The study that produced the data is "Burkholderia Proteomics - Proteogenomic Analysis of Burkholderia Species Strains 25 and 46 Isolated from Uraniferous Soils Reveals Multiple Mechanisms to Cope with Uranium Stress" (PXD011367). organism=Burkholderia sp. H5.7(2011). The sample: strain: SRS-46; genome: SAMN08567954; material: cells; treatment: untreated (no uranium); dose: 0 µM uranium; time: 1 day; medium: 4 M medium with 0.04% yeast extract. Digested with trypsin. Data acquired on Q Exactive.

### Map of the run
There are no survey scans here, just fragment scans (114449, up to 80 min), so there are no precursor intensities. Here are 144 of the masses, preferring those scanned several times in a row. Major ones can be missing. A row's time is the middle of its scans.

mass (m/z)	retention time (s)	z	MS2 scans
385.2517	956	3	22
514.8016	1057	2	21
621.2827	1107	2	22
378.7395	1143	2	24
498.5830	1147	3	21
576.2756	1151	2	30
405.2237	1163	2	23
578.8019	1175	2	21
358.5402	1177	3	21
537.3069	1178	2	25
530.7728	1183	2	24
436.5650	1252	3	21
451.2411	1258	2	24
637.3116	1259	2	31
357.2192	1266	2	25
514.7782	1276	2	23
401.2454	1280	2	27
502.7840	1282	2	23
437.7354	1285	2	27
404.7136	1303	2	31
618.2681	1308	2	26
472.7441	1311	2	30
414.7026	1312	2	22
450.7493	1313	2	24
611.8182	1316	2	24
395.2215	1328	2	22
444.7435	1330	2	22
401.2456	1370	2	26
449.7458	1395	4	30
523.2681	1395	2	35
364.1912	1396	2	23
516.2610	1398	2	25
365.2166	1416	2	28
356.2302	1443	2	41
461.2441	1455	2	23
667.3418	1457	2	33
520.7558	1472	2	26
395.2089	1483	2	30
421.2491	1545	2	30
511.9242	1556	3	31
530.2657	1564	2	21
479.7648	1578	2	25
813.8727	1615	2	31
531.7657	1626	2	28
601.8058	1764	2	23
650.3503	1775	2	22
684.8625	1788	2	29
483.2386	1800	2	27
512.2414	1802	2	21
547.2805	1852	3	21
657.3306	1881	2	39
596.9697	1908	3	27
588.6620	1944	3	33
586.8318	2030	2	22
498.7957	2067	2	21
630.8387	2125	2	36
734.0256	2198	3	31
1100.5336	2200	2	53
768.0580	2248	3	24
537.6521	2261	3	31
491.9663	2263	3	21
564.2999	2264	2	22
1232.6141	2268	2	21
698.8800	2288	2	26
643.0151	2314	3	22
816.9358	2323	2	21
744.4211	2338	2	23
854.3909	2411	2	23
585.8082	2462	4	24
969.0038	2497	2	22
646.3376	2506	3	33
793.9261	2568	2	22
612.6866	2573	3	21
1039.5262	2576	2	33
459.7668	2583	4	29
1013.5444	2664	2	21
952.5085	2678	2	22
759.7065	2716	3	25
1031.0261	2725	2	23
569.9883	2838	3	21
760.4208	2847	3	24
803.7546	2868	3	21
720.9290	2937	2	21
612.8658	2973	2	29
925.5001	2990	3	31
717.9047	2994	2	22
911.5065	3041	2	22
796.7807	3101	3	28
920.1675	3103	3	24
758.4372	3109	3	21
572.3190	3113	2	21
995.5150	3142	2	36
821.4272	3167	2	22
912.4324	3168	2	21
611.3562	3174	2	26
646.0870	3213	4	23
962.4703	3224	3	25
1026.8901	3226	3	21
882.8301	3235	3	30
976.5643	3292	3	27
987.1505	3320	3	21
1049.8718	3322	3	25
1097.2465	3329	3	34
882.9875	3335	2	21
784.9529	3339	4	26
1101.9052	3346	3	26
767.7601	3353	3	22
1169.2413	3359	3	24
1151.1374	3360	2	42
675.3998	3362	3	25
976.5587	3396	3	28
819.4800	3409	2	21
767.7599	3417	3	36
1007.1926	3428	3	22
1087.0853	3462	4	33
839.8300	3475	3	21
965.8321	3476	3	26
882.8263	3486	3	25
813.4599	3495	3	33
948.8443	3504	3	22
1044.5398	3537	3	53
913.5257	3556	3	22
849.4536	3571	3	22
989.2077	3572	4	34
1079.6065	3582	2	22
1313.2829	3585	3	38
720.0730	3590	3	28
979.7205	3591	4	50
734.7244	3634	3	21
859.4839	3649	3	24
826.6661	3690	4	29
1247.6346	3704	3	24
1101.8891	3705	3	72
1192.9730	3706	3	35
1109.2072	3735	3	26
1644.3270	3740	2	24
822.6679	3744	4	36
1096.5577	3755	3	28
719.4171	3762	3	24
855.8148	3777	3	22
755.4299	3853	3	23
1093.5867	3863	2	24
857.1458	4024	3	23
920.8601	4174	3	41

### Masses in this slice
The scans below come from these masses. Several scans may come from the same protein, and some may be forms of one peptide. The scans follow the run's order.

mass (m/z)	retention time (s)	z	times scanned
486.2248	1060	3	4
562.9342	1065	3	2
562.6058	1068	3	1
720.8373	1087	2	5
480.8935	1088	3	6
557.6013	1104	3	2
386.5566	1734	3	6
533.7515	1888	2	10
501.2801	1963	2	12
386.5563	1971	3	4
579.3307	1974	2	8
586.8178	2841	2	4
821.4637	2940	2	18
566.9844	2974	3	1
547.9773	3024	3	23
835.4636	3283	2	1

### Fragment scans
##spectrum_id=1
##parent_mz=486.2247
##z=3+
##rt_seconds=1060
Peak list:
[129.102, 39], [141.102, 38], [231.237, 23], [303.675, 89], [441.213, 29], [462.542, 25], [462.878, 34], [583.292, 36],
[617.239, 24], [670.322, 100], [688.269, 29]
Hits:
- APM(ox)SGNNVSHANNK | 0.60
Source protein: Large ribosomal subunit protein bL28 (rpmB, A0AA88Z558, Burkholderia cepacia), if the peptide is right
Fragment ions: 129.102 = y1-18, 141.102 = a2, 583.292 = y5, 617.239 = int(PM(ox)SGNN), 670.322 = y6, 688.269 = b7

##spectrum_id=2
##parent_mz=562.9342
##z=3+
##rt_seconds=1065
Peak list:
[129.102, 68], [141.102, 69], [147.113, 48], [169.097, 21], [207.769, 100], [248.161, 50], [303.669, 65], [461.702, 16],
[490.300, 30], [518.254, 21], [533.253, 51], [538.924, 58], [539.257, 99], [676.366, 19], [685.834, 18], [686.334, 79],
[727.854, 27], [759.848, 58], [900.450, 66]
Hits:
- APM(ox)SGNNVSHAN(deam)NKTK | 0.85
Source protein: Large ribosomal subunit protein bL28 (rpmB, A0AA88Z558, Burkholderia cepacia)
Fragment ions: 129.102 = y1-18, 141.102 = a2, 147.113 = y1, 169.097 = b2, 248.161 = y2, 490.300 = y4, 539.257 = y15^3+, 676.366 = y6, 686.334 = y13^2+, 727.854 = y14-64^2+, 759.848 = y14^2+, 900.450 = y8

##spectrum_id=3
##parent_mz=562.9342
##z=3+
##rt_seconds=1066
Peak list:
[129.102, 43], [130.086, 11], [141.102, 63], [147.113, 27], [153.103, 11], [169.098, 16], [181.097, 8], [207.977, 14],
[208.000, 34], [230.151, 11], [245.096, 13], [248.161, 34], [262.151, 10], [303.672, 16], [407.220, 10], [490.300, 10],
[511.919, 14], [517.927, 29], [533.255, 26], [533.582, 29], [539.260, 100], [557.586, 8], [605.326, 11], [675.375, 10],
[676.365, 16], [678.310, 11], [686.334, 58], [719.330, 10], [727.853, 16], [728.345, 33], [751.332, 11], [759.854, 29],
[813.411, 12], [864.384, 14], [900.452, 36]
Same precursor as scan 2 and at about the same time. Shared peaks include scan 2's y1, y2, y4, y6, y8, y13^2+, y14^2+ and y15^3+.
Hits:
- APM(ox)SGNNVSHAN(deam)NKTK | 0.90
- APM(ox)SGNNVSHANN(deam)KTK | 0.05
These differ only in where the modification sits.
Source protein: Large ribosomal subunit protein bL28 (rpmB, A0AA88Z558, Burkholderia cepacia)
Fragment ions (top candidate): 129.102 = y1-18, 130.086 = y1-17, 141.102 = a2, 147.113 = y1, 169.098 = b2, 230.151 = y2-18, 245.096 = int(PM(ox)), 248.161 = y2, 407.220 = y7^2+, 490.300 = y4, 539.260 = y15^3+, 605.326 = y5, 676.365 = y6, 686.334 = y13^2+, 727.853 = y14-64^2+, 759.854 = y14^2+, 900.452 = y8

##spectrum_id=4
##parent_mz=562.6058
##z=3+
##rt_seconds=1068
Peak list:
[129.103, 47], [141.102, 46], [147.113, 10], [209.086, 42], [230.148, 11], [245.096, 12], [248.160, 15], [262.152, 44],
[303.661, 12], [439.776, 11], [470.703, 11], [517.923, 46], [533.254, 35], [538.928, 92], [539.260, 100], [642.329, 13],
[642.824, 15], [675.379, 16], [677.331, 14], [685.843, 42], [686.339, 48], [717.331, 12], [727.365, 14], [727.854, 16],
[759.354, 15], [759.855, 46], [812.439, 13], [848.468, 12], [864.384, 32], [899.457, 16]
Relative to scan 2, the neutral mass is about 0.99 Da lighter. Shared peaks include scan 2's y1 and y2. Shifted by that mass, divided by the ion's charge: scan 2's y6 to 675.379, y8 to 899.457, y13^2+ to 685.843, y14^2+ to 759.354, y15^3+ to 538.928.
Hits:
- APM(ox)SGNNVSHANNKTK | 0.99
Source protein: Large ribosomal subunit protein bL28 (rpmB, A0AA88Z558, Burkholderia cepacia)
Fragment ions: 129.103 = y1-18, 141.102 = a2, 147.113 = y1, 230.148 = y2-18, 248.160 = y2, 538.928 = y15^3+, 539.260 = y15^3+ isotope, 642.329 = y12^2+, 675.379 = y6, 677.331 = y13-17^2+, 685.843 = y13^2+, 686.339 = y13^2+ isotope, 727.365 = y14-64^2+, 759.354 = y14^2+, 812.439 = y7, 899.457 = y8

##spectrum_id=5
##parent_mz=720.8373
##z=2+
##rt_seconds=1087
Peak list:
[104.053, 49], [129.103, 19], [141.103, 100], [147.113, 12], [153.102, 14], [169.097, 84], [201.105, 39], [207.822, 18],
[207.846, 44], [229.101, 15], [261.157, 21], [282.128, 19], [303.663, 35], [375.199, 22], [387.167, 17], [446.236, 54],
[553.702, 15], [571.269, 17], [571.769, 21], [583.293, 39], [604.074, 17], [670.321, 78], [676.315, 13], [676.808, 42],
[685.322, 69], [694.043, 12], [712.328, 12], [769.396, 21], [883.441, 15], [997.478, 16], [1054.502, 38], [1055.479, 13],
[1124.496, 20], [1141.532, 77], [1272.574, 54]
Hits:
- APMSGNNVSHANNK | 0.99
Source protein: Large ribosomal subunit protein bL28 (rpmB, A0AA88Z558, Burkholderia cepacia)
Fragment ions: 104.053 = immonium M, 129.103 = y1-18, 141.103 = a2, 147.113 = y1, 169.097 = b2, 201.105 = int(PM-28), 229.101 = int(PM), 261.157 = y2, 282.128 = b3-18, 375.199 = y3, 387.167 = b4, 446.236 = y4, 571.269 = y11^2+, 571.769 = y11^2+ isotope, 583.293 = y5, 670.321 = y6, 676.315 = y13-18^2+, 676.808 = y13-17^2+, 685.322 = y13^2+, 712.328 = prec-17^2+, 769.396 = y7, 883.441 = y8, 997.478 = y9, 1054.502 = y10, 1124.496 = y11-17, 1141.532 = y11, 1272.574 = y12

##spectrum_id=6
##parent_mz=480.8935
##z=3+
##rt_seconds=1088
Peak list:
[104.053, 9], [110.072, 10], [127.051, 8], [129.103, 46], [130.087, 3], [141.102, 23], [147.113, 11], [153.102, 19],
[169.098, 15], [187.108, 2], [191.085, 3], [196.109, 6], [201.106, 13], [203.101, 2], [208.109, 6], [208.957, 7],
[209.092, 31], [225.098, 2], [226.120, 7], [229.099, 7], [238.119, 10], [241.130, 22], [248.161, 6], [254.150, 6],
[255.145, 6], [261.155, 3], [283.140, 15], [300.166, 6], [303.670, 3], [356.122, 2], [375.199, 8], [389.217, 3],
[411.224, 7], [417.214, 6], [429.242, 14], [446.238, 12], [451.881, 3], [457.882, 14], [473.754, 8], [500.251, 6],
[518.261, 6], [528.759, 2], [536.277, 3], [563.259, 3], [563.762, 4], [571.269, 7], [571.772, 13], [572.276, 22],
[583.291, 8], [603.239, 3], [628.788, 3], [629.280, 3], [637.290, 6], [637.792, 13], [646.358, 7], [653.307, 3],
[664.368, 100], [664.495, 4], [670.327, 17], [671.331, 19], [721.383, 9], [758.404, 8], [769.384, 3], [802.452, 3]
The same neutral mass as scan 5, at another charge and at about the same time. The peaks in common include that scan's y1, y2, y3, y4, y5, y6, y7 and y11^2+.
Hits:
- APMSGNNVSHANNK | 0.99
Source protein: Large ribosomal subunit protein bL28 (rpmB, A0AA88Z558, Burkholderia cepacia)
Fragment ions: 104.053 = immonium M, 110.072 = immonium H, 129.103 = y1-18, 130.087 = y1-17, 141.102 = a2, 147.113 = y1, 169.098 = b2, 261.155 = y2, 375.199 = y3, 446.238 = y4, 571.269 = y11^2+, 583.291 = y5, 653.307 = y6-17, 670.327 = y6, 769.384 = y7

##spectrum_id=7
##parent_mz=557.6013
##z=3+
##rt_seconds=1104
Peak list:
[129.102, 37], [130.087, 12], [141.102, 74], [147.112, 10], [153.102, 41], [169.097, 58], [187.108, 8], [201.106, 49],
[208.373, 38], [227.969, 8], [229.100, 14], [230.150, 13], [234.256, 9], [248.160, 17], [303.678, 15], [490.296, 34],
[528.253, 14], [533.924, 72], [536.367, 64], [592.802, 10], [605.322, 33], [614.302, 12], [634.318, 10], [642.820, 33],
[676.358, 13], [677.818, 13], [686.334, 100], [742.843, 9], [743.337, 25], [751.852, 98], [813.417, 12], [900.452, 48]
Relative to scan 2, this peptide measures about 16.00 Da lighter. The peaks in common include that scan's b2, y1, y2, y4, y6, y8 and y13^2+. Moved by the same mass, divided by the ion's charge: that scan's y14^2+ to 751.852, y15^3+ to 533.924.
Hits:
- APMSGNNVSHAN(deam)NKTK | 0.95
Source protein: Large ribosomal subunit protein bL28 (rpmB, A0AA88Z558, Burkholderia cepacia)
Fragment ions: 129.102 = y1-18, 130.087 = y1-17, 141.102 = a2, 147.112 = y1, 169.097 = b2, 187.108 = int(VS), 201.106 = int(PM-28), 229.100 = int(PM), 230.150 = y2-18, 248.160 = y2, 490.296 = y4, 533.924 = y15^3+, 605.322 = y5, 614.302 = y11^2+, 642.820 = y12^2+, 676.358 = y6, 677.818 = y13-17^2+, 686.334 = y13^2+, 742.843 = y14-18^2+, 743.337 = y14-17^2+, 751.852 = y14^2+, 813.417 = y7, 900.452 = y8

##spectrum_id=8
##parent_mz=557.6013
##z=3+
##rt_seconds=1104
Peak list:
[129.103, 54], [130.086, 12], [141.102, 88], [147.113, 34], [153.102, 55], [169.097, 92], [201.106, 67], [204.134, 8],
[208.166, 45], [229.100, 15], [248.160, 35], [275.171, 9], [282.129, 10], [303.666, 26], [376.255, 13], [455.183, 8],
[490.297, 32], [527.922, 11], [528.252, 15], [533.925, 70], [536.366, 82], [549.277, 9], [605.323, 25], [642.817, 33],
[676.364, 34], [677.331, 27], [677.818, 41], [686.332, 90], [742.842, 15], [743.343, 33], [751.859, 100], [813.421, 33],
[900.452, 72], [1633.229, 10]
The same precursor as scan 7 and at about the same time. Shared peaks include scan 7's y5, y6, y7, y8, y12^2+, y13^2+, y14^2+ and y15^3+.
Hits:
- APMSGNNVSHAN(deam)NKTK | 0.90
- APMSGNNVSHANN(deam)KTK | 0.05
These differ only in where the modification sits.
Source protein: Large ribosomal subunit protein bL28 (rpmB, A0AA88Z558, Burkholderia cepacia)
Fragment ions (top candidate): 129.103 = y1-18, 130.086 = y1-17, 141.102 = a2, 147.113 = y1, 169.097 = b2, 201.106 = int(PM-28), 229.100 = int(PM), 248.160 = y2, 282.129 = b3-18, 376.255 = y3, 490.297 = y4, 533.925 = y15^3+, 605.323 = y5, 642.817 = y12^2+, 676.364 = y6, 677.331 = y13-18^2+, 677.818 = y13-17^2+, 686.332 = y13^2+, 742.842 = y14-18^2+, 743.343 = y14-17^2+, 751.859 = y14^2+, 813.421 = y7, 900.452 = y8

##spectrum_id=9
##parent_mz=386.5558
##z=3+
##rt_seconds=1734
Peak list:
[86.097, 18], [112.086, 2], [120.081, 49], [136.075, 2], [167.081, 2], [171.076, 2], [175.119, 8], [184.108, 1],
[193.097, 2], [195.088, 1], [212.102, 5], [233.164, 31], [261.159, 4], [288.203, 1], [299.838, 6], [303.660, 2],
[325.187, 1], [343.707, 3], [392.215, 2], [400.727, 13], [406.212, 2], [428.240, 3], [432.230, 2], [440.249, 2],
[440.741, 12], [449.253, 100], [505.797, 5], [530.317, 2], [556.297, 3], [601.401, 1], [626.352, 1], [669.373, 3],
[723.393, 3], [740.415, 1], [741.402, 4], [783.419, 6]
Hits:
- FLPNLQNRR | 0.99
Source protein: Large ribosomal subunit protein bL28 (rpmB, A0AA88Z558, Burkholderia cepacia)
Fragment ions: 86.097 = immonium L/I, 112.086 = immonium R-17, 120.081 = immonium F, 175.119 = y1, 184.108 = int(PN-28), 212.102 = int(PN), 233.164 = a2, 261.159 = b2, 299.838 = y7^3+, 325.187 = int(LPN), 343.707 = y5^2+, 392.215 = y6-17^2+, 400.727 = y6^2+, 428.240 = y3-17, 440.741 = y7-17^2+, 449.253 = y7^2+, 505.797 = y8^2+, 556.297 = y4-17, 669.373 = y5-17, 723.393 = int(PNLQNR), 783.419 = y6-17

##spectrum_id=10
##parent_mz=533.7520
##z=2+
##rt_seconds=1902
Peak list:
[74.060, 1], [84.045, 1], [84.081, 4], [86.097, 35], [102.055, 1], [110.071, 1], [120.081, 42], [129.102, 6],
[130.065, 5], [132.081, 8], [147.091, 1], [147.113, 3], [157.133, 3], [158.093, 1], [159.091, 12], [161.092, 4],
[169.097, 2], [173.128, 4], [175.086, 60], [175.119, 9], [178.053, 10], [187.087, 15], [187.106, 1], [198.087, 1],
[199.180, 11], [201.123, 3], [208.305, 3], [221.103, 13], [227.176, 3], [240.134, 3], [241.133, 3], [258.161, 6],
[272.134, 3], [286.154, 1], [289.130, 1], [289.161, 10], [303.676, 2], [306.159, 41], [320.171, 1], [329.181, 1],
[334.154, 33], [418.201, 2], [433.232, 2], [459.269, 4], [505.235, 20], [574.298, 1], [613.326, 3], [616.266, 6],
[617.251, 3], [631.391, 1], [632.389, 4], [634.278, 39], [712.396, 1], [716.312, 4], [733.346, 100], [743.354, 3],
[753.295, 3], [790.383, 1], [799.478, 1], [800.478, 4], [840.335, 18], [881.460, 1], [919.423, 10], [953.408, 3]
Hits:
- FWVESENR | 0.99
Source protein: Large ribosomal subunit protein bL28 (rpmB, A0AA88Z558, Burkholderia cepacia)
Fragment ions: 84.045 = immonium E-18, 102.055 = immonium E, 120.081 = immonium F, 158.093 = y1-17, 159.091 = immonium W, 175.119 = y1, 258.161 = int(WV-28), 272.134 = y2-17, 286.154 = int(WV), 289.161 = y2, 306.159 = a2, 334.154 = b2, 418.201 = y3, 505.235 = y4, 616.266 = y5-18, 617.251 = y5-17, 634.278 = y5, 733.346 = y6, 919.423 = y7

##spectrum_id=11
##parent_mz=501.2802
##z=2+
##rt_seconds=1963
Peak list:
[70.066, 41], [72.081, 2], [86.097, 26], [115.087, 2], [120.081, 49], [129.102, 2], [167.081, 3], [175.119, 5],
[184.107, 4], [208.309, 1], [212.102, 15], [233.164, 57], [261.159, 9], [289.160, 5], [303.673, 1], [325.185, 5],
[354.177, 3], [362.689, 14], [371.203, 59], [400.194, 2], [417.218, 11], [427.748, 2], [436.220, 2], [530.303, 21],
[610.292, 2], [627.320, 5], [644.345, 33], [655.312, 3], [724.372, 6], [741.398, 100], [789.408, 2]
Compared with scan 9, the neutral mass is about 156.10 Da lighter. Shared peaks include scan 9's b2 and y1. Moved by the same mass, divided by the ion's charge: that scan's y7^2+ to 371.203 (y6^2+ here), y8^2+ to 427.748 (y7^2+ here).
Hits:
- FLPNLQNR | 0.99
Source protein: Large ribosomal subunit protein bL28 (rpmB, A0AA88Z558, Burkholderia cepacia)
Fragment ions: 70.066 = immonium P, 86.097 = immonium L/I, 120.081 = immonium F, 175.119 = y1, 184.107 = int(PN-28), 212.102 = int(PN), 233.164 = a2, 261.159 = b2, 289.160 = y2, 325.185 = int(LPN), 362.689 = y6-17^2+, 371.203 = y6^2+, 400.194 = y3-17, 417.218 = y3, 427.748 = y7^2+, 530.303 = y4, 627.320 = y5-17, 644.345 = y5, 724.372 = y6-17, 741.398 = y6

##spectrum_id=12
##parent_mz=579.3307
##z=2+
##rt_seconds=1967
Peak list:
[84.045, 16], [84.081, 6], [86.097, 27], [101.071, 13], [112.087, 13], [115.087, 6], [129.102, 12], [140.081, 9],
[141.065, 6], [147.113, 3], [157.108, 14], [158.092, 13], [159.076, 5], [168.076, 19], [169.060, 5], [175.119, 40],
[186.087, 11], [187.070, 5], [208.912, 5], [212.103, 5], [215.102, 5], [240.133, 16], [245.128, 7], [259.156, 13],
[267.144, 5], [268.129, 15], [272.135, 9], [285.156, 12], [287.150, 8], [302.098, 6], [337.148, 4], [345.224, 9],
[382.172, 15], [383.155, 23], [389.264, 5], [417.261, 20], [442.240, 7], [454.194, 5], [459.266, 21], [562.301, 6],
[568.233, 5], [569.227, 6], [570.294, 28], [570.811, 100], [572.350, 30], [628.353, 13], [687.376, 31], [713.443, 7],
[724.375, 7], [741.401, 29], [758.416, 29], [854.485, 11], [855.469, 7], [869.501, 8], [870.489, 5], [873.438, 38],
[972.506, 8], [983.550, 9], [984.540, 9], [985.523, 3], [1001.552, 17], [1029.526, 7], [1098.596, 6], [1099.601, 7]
Compared with scan 11, this peptide measures about 156.10 Da heavier. The peaks in common include that scan's y1 and y6. Shifted by that mass: scan 11's b2 to 417.261 (b3 here).
Hits:
- RFLPNLQNR | 0.99
Source protein: Large ribosomal subunit protein bL28 (rpmB, A0AA88Z558, Burkholderia cepacia)
Fragment ions: 84.045 = immonium Q-17, 86.097 = immonium L/I, 101.071 = immonium Q, 112.087 = immonium R-17, 157.108 = y1-18, 158.092 = y1-17, 175.119 = y1, 272.135 = y2-17, 287.150 = b2-17, 389.264 = a3, 417.261 = b3, 570.811 = prec-17^2+, 628.353 = b5, 724.375 = y6-17, 741.401 = y6, 854.485 = y7, 869.501 = b7, 983.550 = b8, 1001.552 = y8
Looks chimeric with: QGVDADINGLR/2 at m/z 579.30, with 186.087 = b2, 285.156 = b3, 345.224 = y3, 459.266 = y4, 572.350 = y5, 687.376 = y6, 758.416 = y7, 873.438 = y8, 972.506 = y9

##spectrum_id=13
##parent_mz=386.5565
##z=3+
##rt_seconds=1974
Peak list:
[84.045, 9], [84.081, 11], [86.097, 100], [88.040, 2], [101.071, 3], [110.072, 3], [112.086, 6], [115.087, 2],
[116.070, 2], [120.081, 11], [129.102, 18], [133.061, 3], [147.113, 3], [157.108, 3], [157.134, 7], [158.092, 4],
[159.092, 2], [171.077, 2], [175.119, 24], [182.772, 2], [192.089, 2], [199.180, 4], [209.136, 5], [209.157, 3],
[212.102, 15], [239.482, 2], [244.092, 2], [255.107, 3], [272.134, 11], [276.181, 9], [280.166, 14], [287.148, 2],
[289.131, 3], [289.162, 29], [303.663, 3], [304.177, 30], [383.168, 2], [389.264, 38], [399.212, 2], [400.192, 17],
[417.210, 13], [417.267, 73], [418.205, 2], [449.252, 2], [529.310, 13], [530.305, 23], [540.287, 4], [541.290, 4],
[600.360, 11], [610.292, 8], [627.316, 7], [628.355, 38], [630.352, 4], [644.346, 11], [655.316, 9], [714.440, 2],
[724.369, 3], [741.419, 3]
The same neutral mass as scan 12, in a different charge state and at about the same time. Shared peaks include that scan's b3, b5 and y1.
Hits:
- RFLPNLQNR | 0.99
Source protein: Large ribosomal subunit protein bL28 (rpmB, A0AA88Z558, Burkholderia cepacia)
Fragment ions: 84.045 = immonium Q-17, 86.097 = immonium L/I, 101.071 = immonium Q, 112.086 = immonium R-17, 120.081 = immonium F, 157.108 = y1-18, 158.092 = y1-17, 175.119 = y1, 209.136 = b3^2+, 212.102 = int(PN), 272.134 = y2-17, 276.181 = a2, 287.148 = b2-17, 289.162 = y2, 304.177 = b2, 389.264 = a3, 399.212 = y3-18, 400.192 = y3-17, 417.267 = b3, 530.305 = y4, 600.360 = a5, 627.316 = y5-17, 628.355 = b5, 644.346 = y5, 724.369 = y6-17

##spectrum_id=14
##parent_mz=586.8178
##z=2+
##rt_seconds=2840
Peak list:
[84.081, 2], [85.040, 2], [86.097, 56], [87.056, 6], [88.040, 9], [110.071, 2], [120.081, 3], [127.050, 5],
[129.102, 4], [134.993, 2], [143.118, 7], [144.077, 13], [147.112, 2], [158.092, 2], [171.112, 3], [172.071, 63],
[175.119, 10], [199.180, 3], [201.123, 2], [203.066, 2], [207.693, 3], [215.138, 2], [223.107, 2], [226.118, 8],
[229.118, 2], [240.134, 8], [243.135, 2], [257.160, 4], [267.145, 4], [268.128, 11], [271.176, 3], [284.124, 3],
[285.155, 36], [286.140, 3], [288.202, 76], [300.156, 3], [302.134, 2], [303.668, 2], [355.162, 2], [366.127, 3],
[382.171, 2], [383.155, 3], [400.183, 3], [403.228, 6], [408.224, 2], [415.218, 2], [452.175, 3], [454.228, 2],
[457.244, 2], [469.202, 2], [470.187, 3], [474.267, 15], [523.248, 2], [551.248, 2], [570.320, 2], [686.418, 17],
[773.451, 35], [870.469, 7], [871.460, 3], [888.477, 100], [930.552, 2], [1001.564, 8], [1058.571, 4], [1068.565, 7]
Hits:
- NGIDSVLADLR | 0.99
Source protein: Large ribosomal subunit protein bL28 (rpmB, A0AA88Z558, Burkholderia cepacia)
Fragment ions: 86.097 = immonium L/I, 87.056 = a1, 88.040 = immonium D, 143.118 = int(GI-28), 144.077 = a2, 158.092 = y1-17, 171.112 = int(GI), 172.071 = b2, 175.119 = y1, 201.123 = int(ID-28), 203.066 = int(DS), 229.118 = int(ID), 257.160 = a3, 267.145 = b3-18, 268.128 = b3-17, 271.176 = y2-17, 284.124 = int(DSV-18), 285.155 = b3, 286.140 = int(GID), 288.202 = y2, 300.156 = int(LAD), 302.134 = int(DSV), 382.171 = b4-18, 383.155 = b4-17, 400.183 = b4, 403.228 = y3, 415.218 = int(IDSV), 457.244 = y4-17, 469.202 = b5-18, 470.187 = b5-17, 474.267 = y4, 570.320 = y5-17, 686.418 = y6, 773.451 = y7, 870.469 = y8-18, 888.477 = y8, 1001.564 = y9

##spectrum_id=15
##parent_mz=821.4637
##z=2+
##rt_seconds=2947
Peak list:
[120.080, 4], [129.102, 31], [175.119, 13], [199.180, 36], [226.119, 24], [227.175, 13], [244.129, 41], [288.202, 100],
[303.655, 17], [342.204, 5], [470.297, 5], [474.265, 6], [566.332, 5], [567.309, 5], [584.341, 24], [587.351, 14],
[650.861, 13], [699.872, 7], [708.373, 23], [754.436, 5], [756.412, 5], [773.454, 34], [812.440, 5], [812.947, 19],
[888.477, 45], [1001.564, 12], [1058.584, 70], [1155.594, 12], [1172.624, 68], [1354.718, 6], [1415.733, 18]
Against scan 14, this peptide measures about 469.29 Da heavier. Recurring here: scan 14's y1, y2, y4, y7, y8 and y9. Moved by the same mass: scan 14's b3 to 754.436 (b7 here).
Hits:
- LIDKNGIDSVLADLR | 0.99
Source protein: Large ribosomal subunit protein bL28 (rpmB, A0AA88Z558, Burkholderia cepacia)
Fragment ions: 175.119 = y1, 199.180 = a2, 227.175 = b2, 244.129 = int(DK), 288.202 = y2, 342.204 = b3, 470.297 = b4, 474.265 = y4, 566.332 = b5-18, 567.309 = b5-17, 584.341 = b5, 587.351 = y5, 650.861 = y12^2+, 699.872 = y13-17^2+, 708.373 = y13^2+, 754.436 = b7, 756.412 = y7-17, 773.454 = y7, 812.947 = prec-17^2+, 888.477 = y8, 1001.564 = y9, 1058.584 = y10, 1155.594 = y11-17, 1172.624 = y11, 1354.718 = b13, 1415.733 = y13

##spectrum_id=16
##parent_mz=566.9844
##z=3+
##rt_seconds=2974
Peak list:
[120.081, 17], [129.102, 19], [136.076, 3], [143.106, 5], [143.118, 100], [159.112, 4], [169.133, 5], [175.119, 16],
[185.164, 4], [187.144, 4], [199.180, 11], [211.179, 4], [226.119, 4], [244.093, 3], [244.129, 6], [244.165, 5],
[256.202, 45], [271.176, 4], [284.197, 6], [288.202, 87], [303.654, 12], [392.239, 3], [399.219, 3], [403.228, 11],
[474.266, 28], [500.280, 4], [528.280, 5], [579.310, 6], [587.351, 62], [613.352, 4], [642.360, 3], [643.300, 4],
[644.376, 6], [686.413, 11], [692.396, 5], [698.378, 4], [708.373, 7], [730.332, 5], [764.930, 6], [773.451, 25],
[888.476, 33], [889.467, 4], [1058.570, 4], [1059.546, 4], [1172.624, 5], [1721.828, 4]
Relative to scan 15, this peptide measures about 57.02 Da heavier. Shared peaks include scan 15's y2, y4, y5, y7, y8, y10, y11 and y13^2+. Moved by the same mass: scan 15's b2 to 284.197, b3 to 399.219.
Hits:
- (cam)-LIDKNGIDSVLADLR | 0.90
Source protein: Large ribosomal subunit protein bL28 (rpmB, A0AA88Z558, Burkholderia cepacia)
Fragment ions: 143.118 = a1, 175.119 = y1, 244.129 = int(DK), 256.202 = a2, 271.176 = y2-17, 284.197 = b2, 288.202 = y2, 399.219 = b3, 403.228 = y3, 474.266 = y4, 587.351 = y5, 613.352 = b11^2+, 642.360 = y12-17^2+, 686.413 = y6, 698.378 = b6, 708.373 = y13^2+, 764.930 = y14^2+, 773.451 = y7, 888.476 = y8, 1058.570 = y10, 1172.624 = y11

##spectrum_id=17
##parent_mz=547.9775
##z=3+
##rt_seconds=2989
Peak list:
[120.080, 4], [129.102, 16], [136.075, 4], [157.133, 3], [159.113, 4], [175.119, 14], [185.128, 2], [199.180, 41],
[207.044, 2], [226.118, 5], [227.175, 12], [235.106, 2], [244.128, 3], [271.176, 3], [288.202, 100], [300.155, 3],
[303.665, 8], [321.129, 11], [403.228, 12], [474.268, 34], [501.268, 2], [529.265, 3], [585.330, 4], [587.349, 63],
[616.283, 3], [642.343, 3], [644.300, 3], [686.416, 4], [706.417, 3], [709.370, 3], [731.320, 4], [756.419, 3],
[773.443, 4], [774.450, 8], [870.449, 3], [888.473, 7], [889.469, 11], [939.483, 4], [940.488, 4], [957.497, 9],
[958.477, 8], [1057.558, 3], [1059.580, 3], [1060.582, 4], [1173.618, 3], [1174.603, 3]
The same neutral mass as scan 15, at another charge. Shared peaks include that scan's b2, y1, y2, y4, y5, y7 and y8.
Hits:
- LIDKNGIDSVLADLR | 0.99
Source protein: Large ribosomal subunit protein bL28 (rpmB, A0AA88Z558, Burkholderia cepacia)
Fragment ions: 157.133 = int(LA-28), 175.119 = y1, 185.128 = int(LA), 199.180 = a2, 227.175 = b2, 244.128 = int(DK), 271.176 = y2-17, 288.202 = y2, 300.155 = int(LAD), 403.228 = y3, 474.268 = y4, 587.349 = y5, 642.343 = y12-17^2+, 686.416 = y6, 756.419 = y7-17, 773.443 = y7, 888.473 = y8, 939.483 = b9-17, 940.488 = b9-17 isotope

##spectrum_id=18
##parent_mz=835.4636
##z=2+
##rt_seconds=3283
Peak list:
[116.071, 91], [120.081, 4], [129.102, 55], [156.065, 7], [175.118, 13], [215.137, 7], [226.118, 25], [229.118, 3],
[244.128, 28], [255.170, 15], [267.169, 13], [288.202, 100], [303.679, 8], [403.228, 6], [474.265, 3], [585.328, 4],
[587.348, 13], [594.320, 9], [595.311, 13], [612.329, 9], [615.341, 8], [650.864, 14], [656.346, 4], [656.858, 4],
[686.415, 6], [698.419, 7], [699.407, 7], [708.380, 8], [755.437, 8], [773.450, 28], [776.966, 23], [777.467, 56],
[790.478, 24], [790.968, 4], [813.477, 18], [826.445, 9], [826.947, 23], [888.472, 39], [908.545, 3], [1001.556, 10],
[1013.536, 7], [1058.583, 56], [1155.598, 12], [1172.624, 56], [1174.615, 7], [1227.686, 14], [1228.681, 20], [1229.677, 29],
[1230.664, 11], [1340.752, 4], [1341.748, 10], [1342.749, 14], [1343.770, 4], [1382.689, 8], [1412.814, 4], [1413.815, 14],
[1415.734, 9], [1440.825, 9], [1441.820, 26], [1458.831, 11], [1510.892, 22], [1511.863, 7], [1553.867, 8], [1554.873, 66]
Against scan 15, this peptide measures about 28.00 Da heavier. The peaks in common include scan 15's y7, y8, y9, y10, y11, y12^2+, y13 and y13^2+. Shifted by that mass: that scan's b2 to 255.170, b5 to 612.329.
Hits:
- (fo)-LIDKNGIDSVLADLR | 0.90
Source protein: Large ribosomal subunit protein bL28 (rpmB, A0AA88Z558, Burkholderia cepacia)
Fragment ions: 175.118 = y1, 229.118 = int(ID), 244.128 = int(DK), 255.170 = b2, 288.202 = y2, 403.228 = y3, 474.265 = y4, 587.348 = y5, 594.320 = b5-18, 595.311 = b5-17, 612.329 = b5, 650.864 = y12^2+, 686.415 = y6, 708.380 = y13^2+, 755.437 = y7-18, 773.450 = y7, 826.445 = prec-18^2+, 826.947 = prec-17^2+, 888.472 = y8, 1001.556 = y9, 1058.583 = y10, 1155.598 = y11-17, 1172.624 = y11, 1415.734 = y13

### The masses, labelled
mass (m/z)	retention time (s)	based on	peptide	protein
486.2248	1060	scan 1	APM(ox)SGNNVSHANNK (uncertain)	rpmB, if the peptide is right
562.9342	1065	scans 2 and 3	APM(ox)SGNNVSHAN(deam)NKTK (site uncertain)	rpmB
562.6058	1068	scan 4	APM(ox)SGNNVSHANNKTK	rpmB
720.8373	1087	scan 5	APMSGNNVSHANNK	rpmB
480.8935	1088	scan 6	APMSGNNVSHANNK	rpmB
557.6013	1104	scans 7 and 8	APMSGNNVSHAN(deam)NKTK	rpmB
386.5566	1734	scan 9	FLPNLQNRR	rpmB
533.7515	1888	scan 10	FWVESENR	rpmB
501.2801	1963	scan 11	FLPNLQNR	rpmB
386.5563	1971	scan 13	RFLPNLQNR	rpmB
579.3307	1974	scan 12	RFLPNLQNR	rpmB
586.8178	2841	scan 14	NGIDSVLADLR	rpmB
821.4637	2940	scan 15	LIDKNGIDSVLADLR	rpmB
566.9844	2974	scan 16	(cam)-LIDKNGIDSVLADLR	rpmB
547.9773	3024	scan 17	LIDKNGIDSVLADLR	rpmB
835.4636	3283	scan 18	(fo)-LIDKNGIDSVLADLR	rpmB

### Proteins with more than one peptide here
- Scans 2, 3, 4, 5, 6, 7, 8, 9, 10, 11, 12, 13, 14, 15, 16, 17 and 18: 8 peptides of Large ribosomal subunit protein bL28 (rpmB, A0AA88Z558, Burkholderia cepacia). These scans cover residues 11-26, 28-45 and 58-72 of its 77 residues. Scan 1 may belong here too.